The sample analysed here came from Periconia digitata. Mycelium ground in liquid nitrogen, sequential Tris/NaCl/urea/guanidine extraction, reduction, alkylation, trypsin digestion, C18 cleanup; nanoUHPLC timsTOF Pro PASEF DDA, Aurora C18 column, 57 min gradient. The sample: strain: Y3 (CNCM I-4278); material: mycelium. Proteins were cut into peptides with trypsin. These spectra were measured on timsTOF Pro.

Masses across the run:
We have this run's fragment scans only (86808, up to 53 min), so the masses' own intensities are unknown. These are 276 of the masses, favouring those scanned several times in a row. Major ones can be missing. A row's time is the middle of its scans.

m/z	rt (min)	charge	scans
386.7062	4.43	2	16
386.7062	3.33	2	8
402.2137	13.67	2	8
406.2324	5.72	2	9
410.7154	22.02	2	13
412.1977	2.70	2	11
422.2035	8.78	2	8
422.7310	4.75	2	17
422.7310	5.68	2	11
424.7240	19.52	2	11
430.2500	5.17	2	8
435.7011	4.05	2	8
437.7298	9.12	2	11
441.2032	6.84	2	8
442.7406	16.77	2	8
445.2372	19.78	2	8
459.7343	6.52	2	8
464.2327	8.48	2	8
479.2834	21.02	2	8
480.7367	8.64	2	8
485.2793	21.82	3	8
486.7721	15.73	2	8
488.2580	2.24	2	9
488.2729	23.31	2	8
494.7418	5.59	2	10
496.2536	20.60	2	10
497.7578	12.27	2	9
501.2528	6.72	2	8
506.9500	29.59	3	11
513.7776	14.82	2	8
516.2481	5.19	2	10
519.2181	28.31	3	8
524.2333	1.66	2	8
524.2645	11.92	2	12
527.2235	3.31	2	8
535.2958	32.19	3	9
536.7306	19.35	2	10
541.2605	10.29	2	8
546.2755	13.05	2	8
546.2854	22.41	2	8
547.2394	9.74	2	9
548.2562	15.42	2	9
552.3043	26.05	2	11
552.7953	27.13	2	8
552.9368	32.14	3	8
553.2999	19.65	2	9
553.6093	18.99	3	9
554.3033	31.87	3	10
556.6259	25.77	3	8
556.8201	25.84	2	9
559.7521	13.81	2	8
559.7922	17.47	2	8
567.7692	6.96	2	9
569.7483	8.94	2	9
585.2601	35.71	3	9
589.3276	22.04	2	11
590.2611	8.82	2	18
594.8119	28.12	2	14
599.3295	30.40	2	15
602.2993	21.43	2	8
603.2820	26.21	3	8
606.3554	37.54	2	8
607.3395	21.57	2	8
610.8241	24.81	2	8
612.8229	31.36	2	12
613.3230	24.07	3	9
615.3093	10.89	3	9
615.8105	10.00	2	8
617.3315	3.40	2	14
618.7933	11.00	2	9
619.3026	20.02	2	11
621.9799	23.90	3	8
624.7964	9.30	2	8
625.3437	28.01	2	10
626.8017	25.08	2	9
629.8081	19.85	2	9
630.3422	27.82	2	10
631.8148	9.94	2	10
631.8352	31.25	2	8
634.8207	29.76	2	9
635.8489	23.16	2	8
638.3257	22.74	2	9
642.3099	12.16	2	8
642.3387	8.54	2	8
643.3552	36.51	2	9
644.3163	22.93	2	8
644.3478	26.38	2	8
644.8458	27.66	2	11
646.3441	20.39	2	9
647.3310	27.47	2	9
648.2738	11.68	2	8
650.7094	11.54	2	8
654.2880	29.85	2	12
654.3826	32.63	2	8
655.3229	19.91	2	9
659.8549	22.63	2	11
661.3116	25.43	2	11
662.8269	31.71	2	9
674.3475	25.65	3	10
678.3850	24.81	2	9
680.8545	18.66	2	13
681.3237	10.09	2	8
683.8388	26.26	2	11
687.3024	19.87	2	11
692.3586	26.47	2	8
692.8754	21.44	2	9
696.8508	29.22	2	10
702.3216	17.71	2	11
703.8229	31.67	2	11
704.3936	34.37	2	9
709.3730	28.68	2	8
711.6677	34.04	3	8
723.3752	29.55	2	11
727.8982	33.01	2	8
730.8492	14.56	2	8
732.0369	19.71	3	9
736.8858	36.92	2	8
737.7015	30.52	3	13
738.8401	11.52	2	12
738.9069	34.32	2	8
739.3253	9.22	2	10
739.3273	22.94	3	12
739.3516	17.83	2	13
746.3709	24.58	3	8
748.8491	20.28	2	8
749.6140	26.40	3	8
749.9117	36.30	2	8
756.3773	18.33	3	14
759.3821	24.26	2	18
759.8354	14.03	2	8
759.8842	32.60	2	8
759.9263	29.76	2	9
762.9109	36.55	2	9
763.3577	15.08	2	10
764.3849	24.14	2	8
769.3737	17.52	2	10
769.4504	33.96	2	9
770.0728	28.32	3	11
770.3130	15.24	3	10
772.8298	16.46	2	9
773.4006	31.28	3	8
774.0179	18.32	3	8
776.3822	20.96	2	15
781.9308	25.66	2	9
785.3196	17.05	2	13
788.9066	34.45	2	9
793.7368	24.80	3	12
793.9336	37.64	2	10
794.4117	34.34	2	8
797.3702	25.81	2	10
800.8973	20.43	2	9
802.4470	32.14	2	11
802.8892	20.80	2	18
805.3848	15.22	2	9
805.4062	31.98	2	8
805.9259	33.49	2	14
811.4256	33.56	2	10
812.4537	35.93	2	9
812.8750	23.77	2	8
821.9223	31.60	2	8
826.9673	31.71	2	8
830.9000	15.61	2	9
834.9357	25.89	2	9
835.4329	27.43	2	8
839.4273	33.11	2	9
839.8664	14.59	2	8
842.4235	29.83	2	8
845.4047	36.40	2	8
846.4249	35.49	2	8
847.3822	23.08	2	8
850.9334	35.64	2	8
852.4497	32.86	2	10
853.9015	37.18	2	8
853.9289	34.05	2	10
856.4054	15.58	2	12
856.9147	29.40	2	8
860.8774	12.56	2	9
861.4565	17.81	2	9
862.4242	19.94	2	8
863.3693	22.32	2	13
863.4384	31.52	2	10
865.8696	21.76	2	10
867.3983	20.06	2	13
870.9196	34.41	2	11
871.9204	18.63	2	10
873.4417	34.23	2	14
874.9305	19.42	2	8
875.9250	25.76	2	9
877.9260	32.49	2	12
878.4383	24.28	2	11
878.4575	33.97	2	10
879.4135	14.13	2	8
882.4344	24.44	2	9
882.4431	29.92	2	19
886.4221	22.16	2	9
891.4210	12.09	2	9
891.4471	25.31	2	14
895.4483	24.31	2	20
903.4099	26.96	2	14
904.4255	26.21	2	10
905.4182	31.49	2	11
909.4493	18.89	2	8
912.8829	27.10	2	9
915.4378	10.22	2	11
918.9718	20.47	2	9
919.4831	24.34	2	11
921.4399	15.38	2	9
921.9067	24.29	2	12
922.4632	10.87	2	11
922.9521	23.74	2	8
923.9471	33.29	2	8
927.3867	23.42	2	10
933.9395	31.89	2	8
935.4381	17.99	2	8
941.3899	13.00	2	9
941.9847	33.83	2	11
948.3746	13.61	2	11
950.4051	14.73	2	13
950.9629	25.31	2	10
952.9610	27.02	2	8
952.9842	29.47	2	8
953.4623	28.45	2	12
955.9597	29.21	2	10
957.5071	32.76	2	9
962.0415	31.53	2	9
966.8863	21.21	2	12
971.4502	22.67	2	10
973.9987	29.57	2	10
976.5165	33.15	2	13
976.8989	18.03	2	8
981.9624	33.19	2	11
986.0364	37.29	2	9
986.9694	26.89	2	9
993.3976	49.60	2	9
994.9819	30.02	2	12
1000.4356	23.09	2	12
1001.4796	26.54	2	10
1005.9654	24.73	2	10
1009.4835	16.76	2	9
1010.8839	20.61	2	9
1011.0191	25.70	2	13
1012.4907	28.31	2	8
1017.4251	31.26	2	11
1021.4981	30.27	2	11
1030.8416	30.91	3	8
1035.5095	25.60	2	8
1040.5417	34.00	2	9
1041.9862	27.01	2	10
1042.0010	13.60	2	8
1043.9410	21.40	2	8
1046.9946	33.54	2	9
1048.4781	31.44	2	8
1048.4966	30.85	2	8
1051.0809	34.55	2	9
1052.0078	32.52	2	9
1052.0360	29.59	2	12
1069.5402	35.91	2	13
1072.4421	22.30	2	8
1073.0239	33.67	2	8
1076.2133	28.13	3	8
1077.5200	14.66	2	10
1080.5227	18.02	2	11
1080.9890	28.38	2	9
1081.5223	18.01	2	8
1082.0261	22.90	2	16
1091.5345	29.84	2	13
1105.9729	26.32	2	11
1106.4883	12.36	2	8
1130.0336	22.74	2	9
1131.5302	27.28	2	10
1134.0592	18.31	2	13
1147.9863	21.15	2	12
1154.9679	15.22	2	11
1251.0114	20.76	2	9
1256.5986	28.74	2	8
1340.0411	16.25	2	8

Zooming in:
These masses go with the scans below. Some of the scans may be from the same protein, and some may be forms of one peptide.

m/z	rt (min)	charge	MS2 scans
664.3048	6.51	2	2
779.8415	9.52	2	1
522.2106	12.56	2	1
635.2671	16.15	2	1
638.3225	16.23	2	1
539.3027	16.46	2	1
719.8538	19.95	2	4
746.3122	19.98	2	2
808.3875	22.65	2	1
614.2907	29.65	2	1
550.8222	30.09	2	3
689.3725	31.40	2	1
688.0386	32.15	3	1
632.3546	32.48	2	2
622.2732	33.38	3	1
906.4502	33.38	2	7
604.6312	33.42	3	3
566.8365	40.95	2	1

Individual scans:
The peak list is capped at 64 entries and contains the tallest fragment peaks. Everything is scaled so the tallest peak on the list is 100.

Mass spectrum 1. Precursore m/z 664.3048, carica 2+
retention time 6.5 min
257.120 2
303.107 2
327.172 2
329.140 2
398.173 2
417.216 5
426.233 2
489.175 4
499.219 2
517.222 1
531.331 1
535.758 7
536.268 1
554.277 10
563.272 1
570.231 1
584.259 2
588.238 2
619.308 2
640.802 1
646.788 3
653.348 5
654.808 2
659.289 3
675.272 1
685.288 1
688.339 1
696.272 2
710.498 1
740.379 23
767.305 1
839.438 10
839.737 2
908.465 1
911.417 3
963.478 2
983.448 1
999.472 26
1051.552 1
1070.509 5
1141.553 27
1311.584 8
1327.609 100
Likeliest peptide: GEAAC(cam)VSVHGANR
ID confidence: 99%
Ion assignments: 1327.609 [p], 1141.553 [y11], 999.472 [y9], 740.379 [y7], 839.438 [y8], 554.277 [y5], 535.758 [y10++], 1070.509 [y10], 653.348 [y6], 417.216 [y4], 489.175 [b5], 911.417 [b9], 588.238 [b6], 329.140 [b4], 327.172 [y6++], 675.272 [b7], 570.231 [b6-H2O]

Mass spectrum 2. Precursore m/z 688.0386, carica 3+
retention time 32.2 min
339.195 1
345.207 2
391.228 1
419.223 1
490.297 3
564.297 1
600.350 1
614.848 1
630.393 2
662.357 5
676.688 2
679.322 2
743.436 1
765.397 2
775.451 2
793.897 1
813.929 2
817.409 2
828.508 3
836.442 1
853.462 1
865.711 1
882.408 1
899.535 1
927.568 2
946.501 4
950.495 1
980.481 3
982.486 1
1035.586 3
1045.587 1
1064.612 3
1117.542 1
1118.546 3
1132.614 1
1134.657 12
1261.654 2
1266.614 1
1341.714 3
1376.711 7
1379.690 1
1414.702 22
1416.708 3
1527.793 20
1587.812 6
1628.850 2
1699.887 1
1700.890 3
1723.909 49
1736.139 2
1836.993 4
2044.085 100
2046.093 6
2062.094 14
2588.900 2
Likeliest peptide: QPIPVLPTVHYNMGGIPTK
ID confidence: 99%
Ion assignments: 1723.909 [y16], 1414.702 [y13], 1527.793 [y14], 2062.094 [p], 1587.812 [b15-NH3], 1836.993 [y17], 1064.612 [b10-H2O], 1341.714 [b12-H2O], 1700.890 [b16-NH3], 980.481 [y9], 630.393 [b6-H2O], 765.397 [b14-H2O++], 345.207 [y3], 927.568 [b9-H2O], 813.929 [y15++], 817.409 [y8], 1117.542 [y10], 1699.887 [b16-H2O], 419.223 [b4-NH3], 339.195 [b3], 793.897 [b15-H2O++], 853.462 [y16-H2O++]

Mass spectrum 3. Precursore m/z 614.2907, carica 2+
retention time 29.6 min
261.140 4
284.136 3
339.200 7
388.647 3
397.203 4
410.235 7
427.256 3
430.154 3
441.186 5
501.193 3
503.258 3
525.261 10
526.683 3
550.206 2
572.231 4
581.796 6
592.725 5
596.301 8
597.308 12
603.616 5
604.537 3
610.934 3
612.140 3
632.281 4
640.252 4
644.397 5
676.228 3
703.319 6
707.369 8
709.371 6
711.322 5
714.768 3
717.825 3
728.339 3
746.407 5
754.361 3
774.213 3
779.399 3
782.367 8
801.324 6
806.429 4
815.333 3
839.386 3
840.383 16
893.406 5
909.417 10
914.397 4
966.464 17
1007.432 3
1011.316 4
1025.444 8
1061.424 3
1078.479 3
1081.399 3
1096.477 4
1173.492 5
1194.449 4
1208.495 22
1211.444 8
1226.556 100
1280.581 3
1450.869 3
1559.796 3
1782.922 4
Likeliest peptide: ADPIQADAGADAL
ID confidence: 99%
Ion assignments: 525.261 [b5], 1025.444 [b11], 782.367 [b8], 596.301 [b6], 703.319 [y8], 711.322 [b7], 632.281 [y7], 1096.477 [b12], 397.203 [b4], 754.361 [a8], 1007.432 [b11-H2O], 1078.479 [b12-H2O], 839.386 [b9]

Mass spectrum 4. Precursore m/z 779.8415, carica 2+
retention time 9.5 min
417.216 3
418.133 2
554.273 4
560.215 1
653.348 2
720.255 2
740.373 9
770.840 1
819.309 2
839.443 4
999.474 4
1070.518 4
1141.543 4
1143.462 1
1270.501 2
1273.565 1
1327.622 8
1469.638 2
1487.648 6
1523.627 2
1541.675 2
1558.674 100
Relative to scan 1, this peptide measures about 231.07 Da heavier. The peaks in common include that scan's y4, y5, y6, y7, y8, y9, y10 and y11. Moved by the same mass: scan 1's b4 to 560.215 (b6 here), b5 to 720.255 (b7 here), b6 to 819.309 (b8 here).
Likeliest peptide: AC(cam)GEAAC(cam)VSVHGANR
ID confidence: 99%
Ion assignments: 1558.674 [p], 740.373 [y7], 1327.622 [y13], 1487.648 [y14], 1070.518 [y10], 999.474 [y9], 839.443 [y8], 1141.543 [y11], 554.273 [y5], 417.216 [y4], 720.255 [b7], 819.309 [b8], 1469.638 [y14-H2O], 418.133 [b4], 653.348 [y6], 560.215 [b6], 770.840 [p-H2O++]

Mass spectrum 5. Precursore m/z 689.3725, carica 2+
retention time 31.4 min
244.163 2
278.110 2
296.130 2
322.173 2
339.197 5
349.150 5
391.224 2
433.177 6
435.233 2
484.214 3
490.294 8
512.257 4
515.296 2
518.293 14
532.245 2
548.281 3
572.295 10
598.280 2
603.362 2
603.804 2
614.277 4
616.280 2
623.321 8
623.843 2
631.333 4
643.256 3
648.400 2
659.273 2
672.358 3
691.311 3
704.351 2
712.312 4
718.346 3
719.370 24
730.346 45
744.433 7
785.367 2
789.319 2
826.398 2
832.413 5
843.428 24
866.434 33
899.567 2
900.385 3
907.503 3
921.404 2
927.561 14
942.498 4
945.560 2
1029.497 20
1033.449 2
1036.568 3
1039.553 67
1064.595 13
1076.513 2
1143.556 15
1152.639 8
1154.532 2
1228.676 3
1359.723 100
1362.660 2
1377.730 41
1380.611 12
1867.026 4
Against scan 2, this peptide measures about 684.36 Da lighter. The peaks in common include scan 2's b3. Moved by the same mass: scan 2's y10 to 433.177 (y3 here), y13 to 730.346 (y6 here), y14 to 843.428 (y7 here), y16 to 1039.553 (y9 here), y17 to 1152.639 (y10 here).
Likeliest peptide: QPIPVLPTVHYN
ID confidence: 99%
Ion assignments: 1039.553 [y9], 730.346 [y6], 843.428 [y7], 927.561 [b9-H2O], 518.293 [b5-NH3], 1064.595 [b10-H2O], 1152.639 [y10], 433.177 [y3], 339.197 [b3], 942.498 [y8], 1228.676 [b11-NH3], 322.173 [b3-NH3], 532.245 [y4], 616.280 [y5-NH3], 648.400 [b6], 296.130 [y2], 945.560 [b9], 435.233 [internal PTVH], 278.110 [y2-H2O], 826.398 [y7-NH3]

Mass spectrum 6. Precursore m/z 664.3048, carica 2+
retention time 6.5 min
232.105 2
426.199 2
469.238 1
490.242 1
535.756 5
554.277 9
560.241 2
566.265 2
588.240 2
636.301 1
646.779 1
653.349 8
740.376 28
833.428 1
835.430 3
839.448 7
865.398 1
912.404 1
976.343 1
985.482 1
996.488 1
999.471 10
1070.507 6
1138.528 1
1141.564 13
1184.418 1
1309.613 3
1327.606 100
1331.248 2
Same precursor as scan 1 and at about the same time. Recurring here: scan 1's y5, y6, y7, y8, y9, y10, y10++ and y11.
Likeliest peptide: GEAAC(cam)VSVHGANR
ID confidence: 99%
Ion assignments: 1327.606 [p], 740.376 [y7], 1141.564 [y11], 999.471 [y9], 554.277 [y5], 653.349 [y6], 839.448 [y8], 1070.507 [y10], 535.756 [y10++], 588.240 [b6]

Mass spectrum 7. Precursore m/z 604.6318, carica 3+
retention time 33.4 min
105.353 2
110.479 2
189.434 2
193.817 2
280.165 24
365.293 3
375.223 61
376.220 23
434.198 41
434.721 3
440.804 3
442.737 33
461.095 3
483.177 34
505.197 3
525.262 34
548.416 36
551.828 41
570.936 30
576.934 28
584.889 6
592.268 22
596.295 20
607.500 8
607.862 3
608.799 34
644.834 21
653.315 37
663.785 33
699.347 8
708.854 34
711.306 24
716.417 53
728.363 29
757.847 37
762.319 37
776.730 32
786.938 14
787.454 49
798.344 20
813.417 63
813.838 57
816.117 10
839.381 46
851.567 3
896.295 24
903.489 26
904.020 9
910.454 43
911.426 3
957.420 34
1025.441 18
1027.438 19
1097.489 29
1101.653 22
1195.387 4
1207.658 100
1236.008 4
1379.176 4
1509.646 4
Compared with scan 3, this peptide measures about 584.31 Da heavier. The peaks in common include scan 3's b5, b6, b9 and b11.
Likeliest peptide: ADPIQADAGADALEVIDK
ID confidence: 90%
Ion assignments: 813.417 [y16++], 375.223 [y3], 716.417 [y6], 787.454 [y7], 839.381 [b9], 525.262 [b5], 608.799 [y12++], 442.737 [y8-H2O++], 596.295 [b6], 1025.441 [b11], 699.347 [y14-H2O++]

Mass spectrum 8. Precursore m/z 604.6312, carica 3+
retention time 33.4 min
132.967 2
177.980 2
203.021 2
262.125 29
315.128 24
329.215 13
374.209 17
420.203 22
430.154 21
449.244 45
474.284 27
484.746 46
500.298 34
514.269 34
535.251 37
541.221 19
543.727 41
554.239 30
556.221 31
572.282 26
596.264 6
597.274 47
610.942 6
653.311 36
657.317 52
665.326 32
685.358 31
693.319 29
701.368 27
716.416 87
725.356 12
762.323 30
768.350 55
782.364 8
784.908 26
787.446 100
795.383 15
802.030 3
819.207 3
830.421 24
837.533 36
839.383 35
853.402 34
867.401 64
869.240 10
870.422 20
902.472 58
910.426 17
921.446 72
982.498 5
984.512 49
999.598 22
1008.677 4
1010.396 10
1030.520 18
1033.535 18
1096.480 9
The same precursor as scan 7 and at about the same time. The peaks in common include that scan's b9, y6 and y7.
Likeliest peptide: ADPIQADAGADALEVIDK
ID confidence: 90%
Ion assignments: 787.446 [y7], 716.416 [y6], 902.472 [y8], 839.383 [b9], 693.319 [b7-H2O], 474.284 [y4], 315.128 [internal QAD], 1030.520 [y10], 910.426 [b10], 1096.480 [b12], 782.364 [b8]

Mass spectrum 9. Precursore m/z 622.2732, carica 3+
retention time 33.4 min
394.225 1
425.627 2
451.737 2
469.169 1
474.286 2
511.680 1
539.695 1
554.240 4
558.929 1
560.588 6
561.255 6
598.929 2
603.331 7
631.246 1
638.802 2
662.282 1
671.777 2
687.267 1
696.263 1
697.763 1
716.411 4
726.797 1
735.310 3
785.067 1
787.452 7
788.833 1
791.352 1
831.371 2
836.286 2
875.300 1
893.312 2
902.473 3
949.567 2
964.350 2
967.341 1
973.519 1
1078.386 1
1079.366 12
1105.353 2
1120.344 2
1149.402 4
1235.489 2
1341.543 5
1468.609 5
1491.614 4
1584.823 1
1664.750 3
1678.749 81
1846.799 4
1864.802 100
Relative to scan 7, the neutral mass is about 52.92 Da heavier. The peaks in common include that scan's y6 and y7. Shifted by that mass: scan 7's b11 to 1078.386.
Likeliest peptide: ADPIQADAGADALEVIDK + an iron(III) ion in place of three protons (+52.911 Da) (site open)
ID confidence: 90%
Ion assignments: 1864.802 [p], 1678.749 [y16], 603.331 [y5], 787.452 [y7], 1468.609 [y14], 1149.402 [b12], 716.411 [y6], 902.473 [y8], 451.737 [y8++], 474.286 [y4], 831.371 [y16-NH3++], 791.352 [y15++], 1078.386 [b11], 973.519 [y9], 394.225 [y7++]

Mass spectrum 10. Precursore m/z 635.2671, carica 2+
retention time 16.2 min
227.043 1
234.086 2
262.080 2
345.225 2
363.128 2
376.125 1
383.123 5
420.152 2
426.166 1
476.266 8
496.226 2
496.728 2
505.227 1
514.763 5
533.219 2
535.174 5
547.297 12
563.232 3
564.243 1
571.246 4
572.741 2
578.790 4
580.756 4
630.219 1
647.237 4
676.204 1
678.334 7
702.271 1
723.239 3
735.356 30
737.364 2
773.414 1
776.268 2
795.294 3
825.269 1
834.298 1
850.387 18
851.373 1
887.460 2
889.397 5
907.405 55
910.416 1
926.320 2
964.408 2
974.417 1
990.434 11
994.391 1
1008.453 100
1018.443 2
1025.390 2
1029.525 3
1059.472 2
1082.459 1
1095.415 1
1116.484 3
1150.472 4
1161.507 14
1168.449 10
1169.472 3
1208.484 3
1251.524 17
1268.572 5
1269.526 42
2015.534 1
Likeliest peptide: TC(cam)TGDGMAMVAR
ID confidence: 99%
Ion assignments: 1008.453 [y10], 907.405 [y9], 1269.526 [p], 735.356 [y7], 850.387 [y8], 547.297 [y5], 990.434 [y10-H2O], 476.266 [y4], 678.334 [y6], 889.397 [y9-H2O], 535.174 [b5], 1150.472 [y11-H2O], 723.239 [b7], 262.080 [b2], 776.268 [b8-H2O], 234.086 [a2], 345.225 [y3], 363.128 [b3], 420.152 [b4], 1095.415 [b11]

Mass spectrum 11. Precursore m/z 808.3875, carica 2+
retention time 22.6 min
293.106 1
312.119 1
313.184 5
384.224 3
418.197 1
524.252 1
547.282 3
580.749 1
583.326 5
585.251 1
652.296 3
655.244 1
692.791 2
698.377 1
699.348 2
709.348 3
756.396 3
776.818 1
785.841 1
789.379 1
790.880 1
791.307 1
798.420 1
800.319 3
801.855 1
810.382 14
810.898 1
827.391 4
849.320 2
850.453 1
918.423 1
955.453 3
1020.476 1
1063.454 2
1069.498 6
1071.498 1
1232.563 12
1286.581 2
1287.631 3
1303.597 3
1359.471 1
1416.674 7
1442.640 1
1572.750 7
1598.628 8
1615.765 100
Likeliest peptide: (carb)-GVIAYNQEDGTIHR
ID confidence: 80%
Ion assignments: 1615.765 [p], 1232.563 [y10], 1416.674 [y12], 1069.498 [y9], 313.184 [b3], 583.326 [y5], 827.391 [y7], 384.224 [b4], 652.296 [y11++], 955.453 [y8], 547.282 [b5], 1303.597 [y11], 1286.581 [b12-H2O], 789.379 [b7], 918.423 [b8]

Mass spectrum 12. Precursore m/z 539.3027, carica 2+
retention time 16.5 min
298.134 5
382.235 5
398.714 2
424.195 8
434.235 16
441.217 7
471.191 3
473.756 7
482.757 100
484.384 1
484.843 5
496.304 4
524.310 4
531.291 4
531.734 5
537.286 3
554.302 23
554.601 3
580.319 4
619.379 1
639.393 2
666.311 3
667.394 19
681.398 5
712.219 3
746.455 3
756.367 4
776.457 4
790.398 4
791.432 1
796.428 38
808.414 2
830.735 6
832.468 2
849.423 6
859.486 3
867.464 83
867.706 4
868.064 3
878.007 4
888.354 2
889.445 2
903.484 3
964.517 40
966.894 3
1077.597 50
Likeliest peptide: LPAEILHER
ID confidence: 99%
Ion assignments: 482.757 [y8++], 867.464 [y7], 1077.597 [p], 964.517 [y8], 796.428 [y6], 554.302 [y4], 667.394 [y5], 434.235 [y7++], 424.195 [y3-NH3], 441.217 [y3], 473.756 [y8-H2O++], 524.310 [b5], 903.484 [b8], 398.714 [y6++], 619.379 [b6-H2O]

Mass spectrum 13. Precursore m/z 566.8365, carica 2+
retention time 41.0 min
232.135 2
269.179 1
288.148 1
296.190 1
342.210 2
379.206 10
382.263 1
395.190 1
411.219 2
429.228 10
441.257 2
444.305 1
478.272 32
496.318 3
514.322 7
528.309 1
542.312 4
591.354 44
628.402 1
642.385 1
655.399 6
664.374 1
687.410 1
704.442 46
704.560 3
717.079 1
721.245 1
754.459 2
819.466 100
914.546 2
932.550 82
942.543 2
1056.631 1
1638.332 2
Likeliest peptide: SLLDLIVFGR
ID confidence: 99%
Ion assignments: 819.466 [y7], 932.550 [y8], 704.442 [y6], 591.354 [y5], 478.272 [y4], 379.206 [y3], 429.228 [b4], 514.322 [y9-H2O++], 655.399 [b6], 542.312 [b5], 411.219 [b4-H2O], 754.459 [b7], 232.135 [y2], 914.546 [y8-H2O], 296.190 [b3-H2O], 687.410 [y6-NH3]

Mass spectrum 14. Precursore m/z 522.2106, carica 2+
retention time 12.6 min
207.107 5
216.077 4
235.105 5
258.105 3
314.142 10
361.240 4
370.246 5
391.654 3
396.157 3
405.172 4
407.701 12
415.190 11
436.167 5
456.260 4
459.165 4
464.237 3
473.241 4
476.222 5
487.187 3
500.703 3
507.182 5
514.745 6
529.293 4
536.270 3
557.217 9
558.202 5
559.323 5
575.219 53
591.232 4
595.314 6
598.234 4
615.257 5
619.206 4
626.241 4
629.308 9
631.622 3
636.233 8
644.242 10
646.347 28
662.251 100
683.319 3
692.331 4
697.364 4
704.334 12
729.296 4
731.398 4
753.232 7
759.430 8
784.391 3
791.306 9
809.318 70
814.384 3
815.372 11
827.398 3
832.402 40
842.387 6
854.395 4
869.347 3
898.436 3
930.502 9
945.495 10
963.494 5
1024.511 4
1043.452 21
Likeliest peptide: AYFSC(cam)TSAH
ID confidence: 99%
Ion assignments: 662.251 [y6], 809.318 [y7], 575.219 [y5], 415.190 [y4], 314.142 [y3], 644.242 [y6-H2O], 791.306 [y7-H2O], 235.105 [b2], 396.157 [y7-H2O++]

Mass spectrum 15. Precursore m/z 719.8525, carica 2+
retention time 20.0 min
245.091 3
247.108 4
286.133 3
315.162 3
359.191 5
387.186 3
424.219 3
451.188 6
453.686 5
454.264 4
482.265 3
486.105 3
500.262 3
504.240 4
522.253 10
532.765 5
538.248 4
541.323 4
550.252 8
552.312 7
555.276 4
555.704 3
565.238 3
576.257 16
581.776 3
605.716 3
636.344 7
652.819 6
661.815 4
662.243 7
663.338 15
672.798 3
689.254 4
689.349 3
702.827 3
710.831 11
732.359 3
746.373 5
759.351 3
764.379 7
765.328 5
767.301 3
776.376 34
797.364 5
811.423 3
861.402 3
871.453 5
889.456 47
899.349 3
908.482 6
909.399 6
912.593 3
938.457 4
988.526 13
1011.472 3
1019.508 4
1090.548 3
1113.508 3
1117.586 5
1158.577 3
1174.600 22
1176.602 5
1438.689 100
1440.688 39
Likeliest peptide: YTGEVLTVDEQGK
ID confidence: 99%
Ion assignments: 889.456 [y8], 776.376 [y7], 1174.600 [y11], 576.257 [y5], 663.338 [b6], 988.526 [y9], 522.253 [a5], 550.252 [b5], 764.379 [b7], 451.188 [b4], 1117.586 [y10], 746.373 [b7-H2O], 871.453 [y8-H2O], 247.108 [b2-H2O], 315.162 [y3-NH3], 759.351 [y7-NH3], 387.186 [internal TGEV]

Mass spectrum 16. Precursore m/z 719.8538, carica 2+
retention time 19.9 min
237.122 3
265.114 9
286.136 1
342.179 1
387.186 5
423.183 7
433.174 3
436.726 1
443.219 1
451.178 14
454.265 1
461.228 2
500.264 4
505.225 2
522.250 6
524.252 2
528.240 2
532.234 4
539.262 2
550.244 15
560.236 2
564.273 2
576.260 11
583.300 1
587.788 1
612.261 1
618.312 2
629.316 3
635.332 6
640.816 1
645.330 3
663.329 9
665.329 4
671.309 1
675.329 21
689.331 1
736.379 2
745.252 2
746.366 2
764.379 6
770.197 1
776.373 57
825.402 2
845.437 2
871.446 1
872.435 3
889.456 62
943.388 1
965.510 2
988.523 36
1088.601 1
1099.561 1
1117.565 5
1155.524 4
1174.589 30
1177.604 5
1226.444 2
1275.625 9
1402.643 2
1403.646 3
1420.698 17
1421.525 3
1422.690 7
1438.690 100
The same precursor as scan 15 and at about the same time. Recurring here: that scan's b6, b7, y5, y7, y8, y9, y10 and y11.
Likeliest peptide: YTGEVLTVDEQGK
ID confidence: 99%
Ion assignments: 1438.690 [p], 889.456 [y8], 776.373 [y7], 988.523 [y9], 1174.589 [y11], 675.329 [y6], 550.244 [b5], 451.178 [b4], 576.260 [y5], 663.329 [b6], 1275.625 [y12], 265.114 [b2], 423.183 [a4], 635.332 [a6], 522.250 [a5], 764.379 [b7], 1117.565 [y10], 387.186 [internal TGEV], 532.234 [b5-H2O], 872.435 [y8-NH3], 433.174 [b4-H2O], 237.122 [a2], 629.316 [y12-H2O++], 645.330 [b6-H2O], 845.437 [b8-H2O], 736.379 [a7], 461.228 [y4], 746.366 [b7-H2O], 871.446 [y8-H2O], 443.219 [y4-H2O], 286.136 [internal GEV], 436.726 [y8-NH3++], 587.788 [y11++], 1099.561 [y10-H2O]

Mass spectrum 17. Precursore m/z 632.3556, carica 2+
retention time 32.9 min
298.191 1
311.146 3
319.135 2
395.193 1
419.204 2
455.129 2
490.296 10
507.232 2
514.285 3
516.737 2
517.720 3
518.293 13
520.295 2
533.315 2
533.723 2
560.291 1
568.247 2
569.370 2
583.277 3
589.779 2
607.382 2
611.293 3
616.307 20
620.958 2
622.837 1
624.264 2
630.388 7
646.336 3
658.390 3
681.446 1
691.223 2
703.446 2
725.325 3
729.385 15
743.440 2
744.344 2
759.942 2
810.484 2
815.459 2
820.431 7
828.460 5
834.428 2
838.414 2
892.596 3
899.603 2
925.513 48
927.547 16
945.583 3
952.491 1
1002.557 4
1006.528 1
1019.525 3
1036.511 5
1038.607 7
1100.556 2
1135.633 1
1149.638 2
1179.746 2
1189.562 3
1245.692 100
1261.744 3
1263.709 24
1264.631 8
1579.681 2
Compared with scan 5, this peptide measures about 114.03 Da lighter. Shifted by that mass: that scan's y3 to 319.135 (y2 here), y6 to 616.307 (y5 here), y7 to 729.385 (y6 here), y8 to 828.460 (y7 here), y9 to 925.513 (y8 here).
Likeliest peptide: QPIPVLPTVHY
ID confidence: 99%
Ion assignments: 925.513 [y8], 1263.709 [p], 616.307 [y5], 729.385 [y6], 518.293 [b5-NH3], 1038.607 [y9], 630.388 [b6-H2O], 828.460 [y7], 945.583 [b9], 319.135 [y2], 533.315 [b10-NH3++], 607.382 [internal PVLPTV], 1135.633 [y10]

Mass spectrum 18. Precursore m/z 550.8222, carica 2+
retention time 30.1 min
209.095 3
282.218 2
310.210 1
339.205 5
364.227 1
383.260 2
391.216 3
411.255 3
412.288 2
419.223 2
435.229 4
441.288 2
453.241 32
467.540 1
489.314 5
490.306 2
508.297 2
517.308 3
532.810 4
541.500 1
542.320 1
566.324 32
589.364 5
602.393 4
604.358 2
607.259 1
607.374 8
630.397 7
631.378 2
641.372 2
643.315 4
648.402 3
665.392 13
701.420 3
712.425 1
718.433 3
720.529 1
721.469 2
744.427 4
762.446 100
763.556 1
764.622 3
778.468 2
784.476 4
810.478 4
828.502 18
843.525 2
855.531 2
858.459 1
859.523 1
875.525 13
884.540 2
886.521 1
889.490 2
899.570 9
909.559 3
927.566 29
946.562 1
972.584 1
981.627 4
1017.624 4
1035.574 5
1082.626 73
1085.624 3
Compared with scan 17, the neutral mass is about 163.07 Da lighter. Shifted by that mass: scan 17's y5 to 453.241 (y4 here), y6 to 566.324 (y5 here), y7 to 665.392 (y6 here), y8 to 762.446 (y7 here), y9 to 875.525 (y8 here).
Likeliest peptide: QPIPVLPTVH
ID confidence: 99%
Ion assignments: 762.446 [y7], 453.241 [y4], 566.324 [y5], 927.566 [b9-H2O], 875.525 [y8], 665.392 [y6], 607.374 [internal PVLPTV], 630.397 [b6-H2O], 435.229 [y4-H2O], 744.427 [y7-H2O], 411.255 [internal VLPT], 648.402 [b6], 517.308 [b5-H2O], 631.378 [b6-NH3], 419.223 [b4-NH3], 310.210 [internal IPV], 972.584 [y9]

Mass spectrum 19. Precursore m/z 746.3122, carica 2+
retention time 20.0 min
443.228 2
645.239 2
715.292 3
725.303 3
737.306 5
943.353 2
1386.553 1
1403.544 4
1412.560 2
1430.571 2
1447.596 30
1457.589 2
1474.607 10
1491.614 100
Likeliest peptide: YTGEVLTVDEQGK + an iron(III) ion in place of three protons (+52.911 Da) (site open)
ID confidence: 35%
Ion assignments: 1491.614 [p], 737.306 [p-H2O++], 443.228 [y4-H2O]

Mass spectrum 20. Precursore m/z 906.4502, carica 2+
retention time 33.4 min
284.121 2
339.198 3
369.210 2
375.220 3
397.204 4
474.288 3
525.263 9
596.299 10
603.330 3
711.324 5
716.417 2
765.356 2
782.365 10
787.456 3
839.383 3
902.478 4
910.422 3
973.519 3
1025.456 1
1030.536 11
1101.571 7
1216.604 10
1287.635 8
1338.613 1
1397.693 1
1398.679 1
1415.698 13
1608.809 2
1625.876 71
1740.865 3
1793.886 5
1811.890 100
The same neutral mass as scan 7, in a different charge state and at about the same time. Shared peaks include that scan's b5, b6, b9, b11, y3, y6 and y7.
Likeliest peptide: ADPIQADAGADALEVIDK
ID confidence: 99%
Ion assignments: 1811.890 [p], 1415.698 [y14], 1030.536 [y10], 596.299 [b6], 1216.604 [y12], 782.365 [b8], 525.263 [b5], 1287.635 [y13], 1101.571 [y11], 711.324 [b7], 902.478 [y8], 397.204 [b4], 973.519 [y9], 839.383 [b9], 910.422 [b10], 339.198 [internal PIQ], 375.220 [y3], 474.288 [y4], 603.330 [y5], 1740.865 [y17], 787.456 [y7], 716.417 [y6], 1608.809 [y16-NH3], 369.210 [a4], 284.121 [b3], 1338.613 [b14], 1025.456 [b11], 1398.679 [y14-NH3], 1397.693 [y14-H2O]

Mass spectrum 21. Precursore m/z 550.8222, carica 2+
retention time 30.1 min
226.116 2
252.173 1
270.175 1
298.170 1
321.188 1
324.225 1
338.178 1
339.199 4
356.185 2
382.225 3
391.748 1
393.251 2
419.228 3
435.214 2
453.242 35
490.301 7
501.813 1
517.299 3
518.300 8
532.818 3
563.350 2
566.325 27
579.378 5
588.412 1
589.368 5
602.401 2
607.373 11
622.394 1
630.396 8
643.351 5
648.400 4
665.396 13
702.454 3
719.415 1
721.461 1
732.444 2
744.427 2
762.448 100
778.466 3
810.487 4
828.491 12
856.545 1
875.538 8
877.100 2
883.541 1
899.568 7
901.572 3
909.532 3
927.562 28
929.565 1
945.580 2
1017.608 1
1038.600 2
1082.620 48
The same precursor as scan 18 and at about the same time. The peaks in common include that scan's b6, y4, y5, y6, y7 and y8.
Likeliest peptide: QPIPVLPTVH
ID confidence: 99%
Ion assignments: 762.448 [y7], 453.242 [y4], 927.562 [b9-H2O], 566.325 [y5], 665.396 [y6], 828.491 [b8-H2O], 607.373 [internal PVLPTV], 630.396 [b6-H2O], 518.300 [b5-NH3], 875.538 [y8], 339.199 [b3], 648.400 [b6], 419.228 [b4-NH3], 517.299 [b5-H2O], 945.580 [b9], 356.185 [y3], 226.116 [b2], 744.427 [y7-H2O], 321.188 [b3-H2O], 338.178 [y3-H2O]

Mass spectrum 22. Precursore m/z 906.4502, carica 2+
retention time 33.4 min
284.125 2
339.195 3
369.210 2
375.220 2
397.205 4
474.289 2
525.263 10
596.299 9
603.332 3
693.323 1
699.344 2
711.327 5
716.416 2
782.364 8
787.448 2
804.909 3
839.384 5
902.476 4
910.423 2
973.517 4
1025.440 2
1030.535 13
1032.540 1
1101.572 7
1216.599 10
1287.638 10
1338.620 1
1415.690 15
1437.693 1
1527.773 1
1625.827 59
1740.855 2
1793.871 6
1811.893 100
Same precursor as scan 20 and at about the same time. The peaks in common include scan 20's y8, y9, y10, y11, y12, y13, y14 and y17.
Likeliest peptide: ADPIQADAGADALEVIDK
ID confidence: 99%
Ion assignments: 1811.893 [p], 1625.827 [y16], 1415.690 [y14], 1030.535 [y10], 1216.599 [y12], 1287.638 [y13], 525.263 [b5], 596.299 [b6], 782.364 [b8], 1101.572 [y11], 839.384 [b9], 711.327 [b7], 902.476 [y8], 973.517 [y9], 397.205 [b4], 804.909 [y16-NH3++], 603.332 [y5], 787.448 [y7], 910.423 [b10], 375.220 [y3], 284.125 [b3], 716.416 [y6], 1740.855 [y17], 699.344 [y14-H2O++], 369.210 [a4], 474.289 [y4], 1025.440 [b11], 1437.693 [b15], 1338.620 [b14], 693.323 [b7-H2O]

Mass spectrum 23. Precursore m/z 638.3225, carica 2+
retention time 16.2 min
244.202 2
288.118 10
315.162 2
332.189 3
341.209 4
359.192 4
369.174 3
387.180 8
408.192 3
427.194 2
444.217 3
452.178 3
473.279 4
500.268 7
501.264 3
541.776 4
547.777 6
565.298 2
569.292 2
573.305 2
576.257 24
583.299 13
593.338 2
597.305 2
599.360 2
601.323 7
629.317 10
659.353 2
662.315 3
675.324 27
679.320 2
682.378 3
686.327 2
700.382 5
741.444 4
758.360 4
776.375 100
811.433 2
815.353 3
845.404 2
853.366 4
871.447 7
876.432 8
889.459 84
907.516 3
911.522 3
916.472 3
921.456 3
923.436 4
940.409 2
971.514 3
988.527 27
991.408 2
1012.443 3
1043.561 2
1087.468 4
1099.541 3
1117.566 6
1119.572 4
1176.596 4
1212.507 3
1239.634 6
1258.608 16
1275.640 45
Relative to scan 15, the neutral mass is about 163.06 Da lighter. Recurring here: scan 15's y5, y7, y8, y9 and y10. Shifted by that mass: scan 15's b6 to 500.268 (b5 here), b7 to 601.323 (b6 here).
Likeliest peptide: TGEVLTVDEQGK
ID confidence: 99%
Ion assignments: 776.375 [y7], 889.459 [y8], 1275.640 [p], 988.527 [y9], 675.324 [y6], 576.257 [y5], 583.299 [b6-H2O], 288.118 [b3], 629.317 [p-H2O++], 387.180 [b4], 500.268 [b5], 601.323 [b6], 871.447 [y8-H2O], 1117.566 [y10], 700.382 [b7], 359.192 [a4], 758.360 [y7-H2O], 369.174 [b4-H2O], 682.378 [b7-H2O], 971.514 [y9-NH3], 332.189 [y3], 1099.541 [y10-H2O], 315.162 [y3-NH3]

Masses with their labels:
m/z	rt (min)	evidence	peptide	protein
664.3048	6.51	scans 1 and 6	GEAAC(cam)VSVHGANR	Succinate dehydrogenase [ubiquinone] flavoprotein subunit, mitochondrial (A0A9W4XH75)
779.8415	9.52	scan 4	AC(cam)GEAAC(cam)VSVHGANR	Succinate dehydrogenase [ubiquinone] flavoprotein subunit, mitochondrial (A0A9W4XH75)
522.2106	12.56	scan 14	AYFSC(cam)TSAH	Succinate dehydrogenase [ubiquinone] flavoprotein subunit, mitochondrial (A0A9W4XH75)
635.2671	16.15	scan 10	TC(cam)TGDGMAMVAR	Succinate dehydrogenase [ubiquinone] flavoprotein subunit, mitochondrial (A0A9W4XH75)
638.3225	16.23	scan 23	TGEVLTVDEQGK	Succinate dehydrogenase [ubiquinone] flavoprotein subunit, mitochondrial (A0A9W4XH75)
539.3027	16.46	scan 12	LPAEILHER	Succinate dehydrogenase [ubiquinone] flavoprotein subunit, mitochondrial (A0A9W4XH75)
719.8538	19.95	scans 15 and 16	YTGEVLTVDEQGK	Succinate dehydrogenase [ubiquinone] flavoprotein subunit, mitochondrial (A0A9W4XH75)
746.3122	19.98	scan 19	YTGEVLTVDEQGK plus an iron(III) ion in place of three protons (+52.911 Da), site not determined (only a guess)	Succinate dehydrogenase [ubiquinone] flavoprotein subunit, mitochondrial (A0A9W4XH75), if the peptide is right
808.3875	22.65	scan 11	(carb)-GVIAYNQEDGTIHR (uncertain)	Succinate dehydrogenase [ubiquinone] flavoprotein subunit, mitochondrial (A0A9W4XH75), if the peptide is right
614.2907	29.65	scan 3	ADPIQADAGADAL	Succinate dehydrogenase [ubiquinone] flavoprotein subunit, mitochondrial (A0A9W4XH75)
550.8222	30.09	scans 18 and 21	QPIPVLPTVH	Succinate dehydrogenase [ubiquinone] flavoprotein subunit, mitochondrial (A0A9W4XH75)
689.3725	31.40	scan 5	QPIPVLPTVHYN	Succinate dehydrogenase [ubiquinone] flavoprotein subunit, mitochondrial (A0A9W4XH75)
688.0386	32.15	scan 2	QPIPVLPTVHYNMGGIPTK	Succinate dehydrogenase [ubiquinone] flavoprotein subunit, mitochondrial (A0A9W4XH75)
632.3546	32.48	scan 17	QPIPVLPTVHY	Succinate dehydrogenase [ubiquinone] flavoprotein subunit, mitochondrial (A0A9W4XH75)
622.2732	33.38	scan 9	ADPIQADAGADALEVIDK plus an iron(III) ion in place of three protons (+52.911 Da), site not determined	Succinate dehydrogenase [ubiquinone] flavoprotein subunit, mitochondrial (A0A9W4XH75)
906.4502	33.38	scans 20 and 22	ADPIQADAGADALEVIDK	Succinate dehydrogenase [ubiquinone] flavoprotein subunit, mitochondrial (A0A9W4XH75)
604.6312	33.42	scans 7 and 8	ADPIQADAGADALEVIDK	Succinate dehydrogenase [ubiquinone] flavoprotein subunit, mitochondrial (A0A9W4XH75)
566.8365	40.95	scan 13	SLLDLIVFGR	Succinate dehydrogenase [ubiquinone] flavoprotein subunit, mitochondrial (A0A9W4XH75)

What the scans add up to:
- Scans 1, 2, 3, 4, 5, 6, 7, 8, 9, 10, 12, 13, 14, 15, 16, 17, 18, 20, 21, 22 and 23: 14 peptides of Succinate dehydrogenase [ubiquinone] flavoprotein subunit, mitochondrial (PDIGIT_LOCUS4577, A0A9W4XH75). These scans cover residues 330-350, 439-447, 466-497, 506-520, 525-534 and 550-567 of its 716 residues. Scans 11 and 19 may belong here too.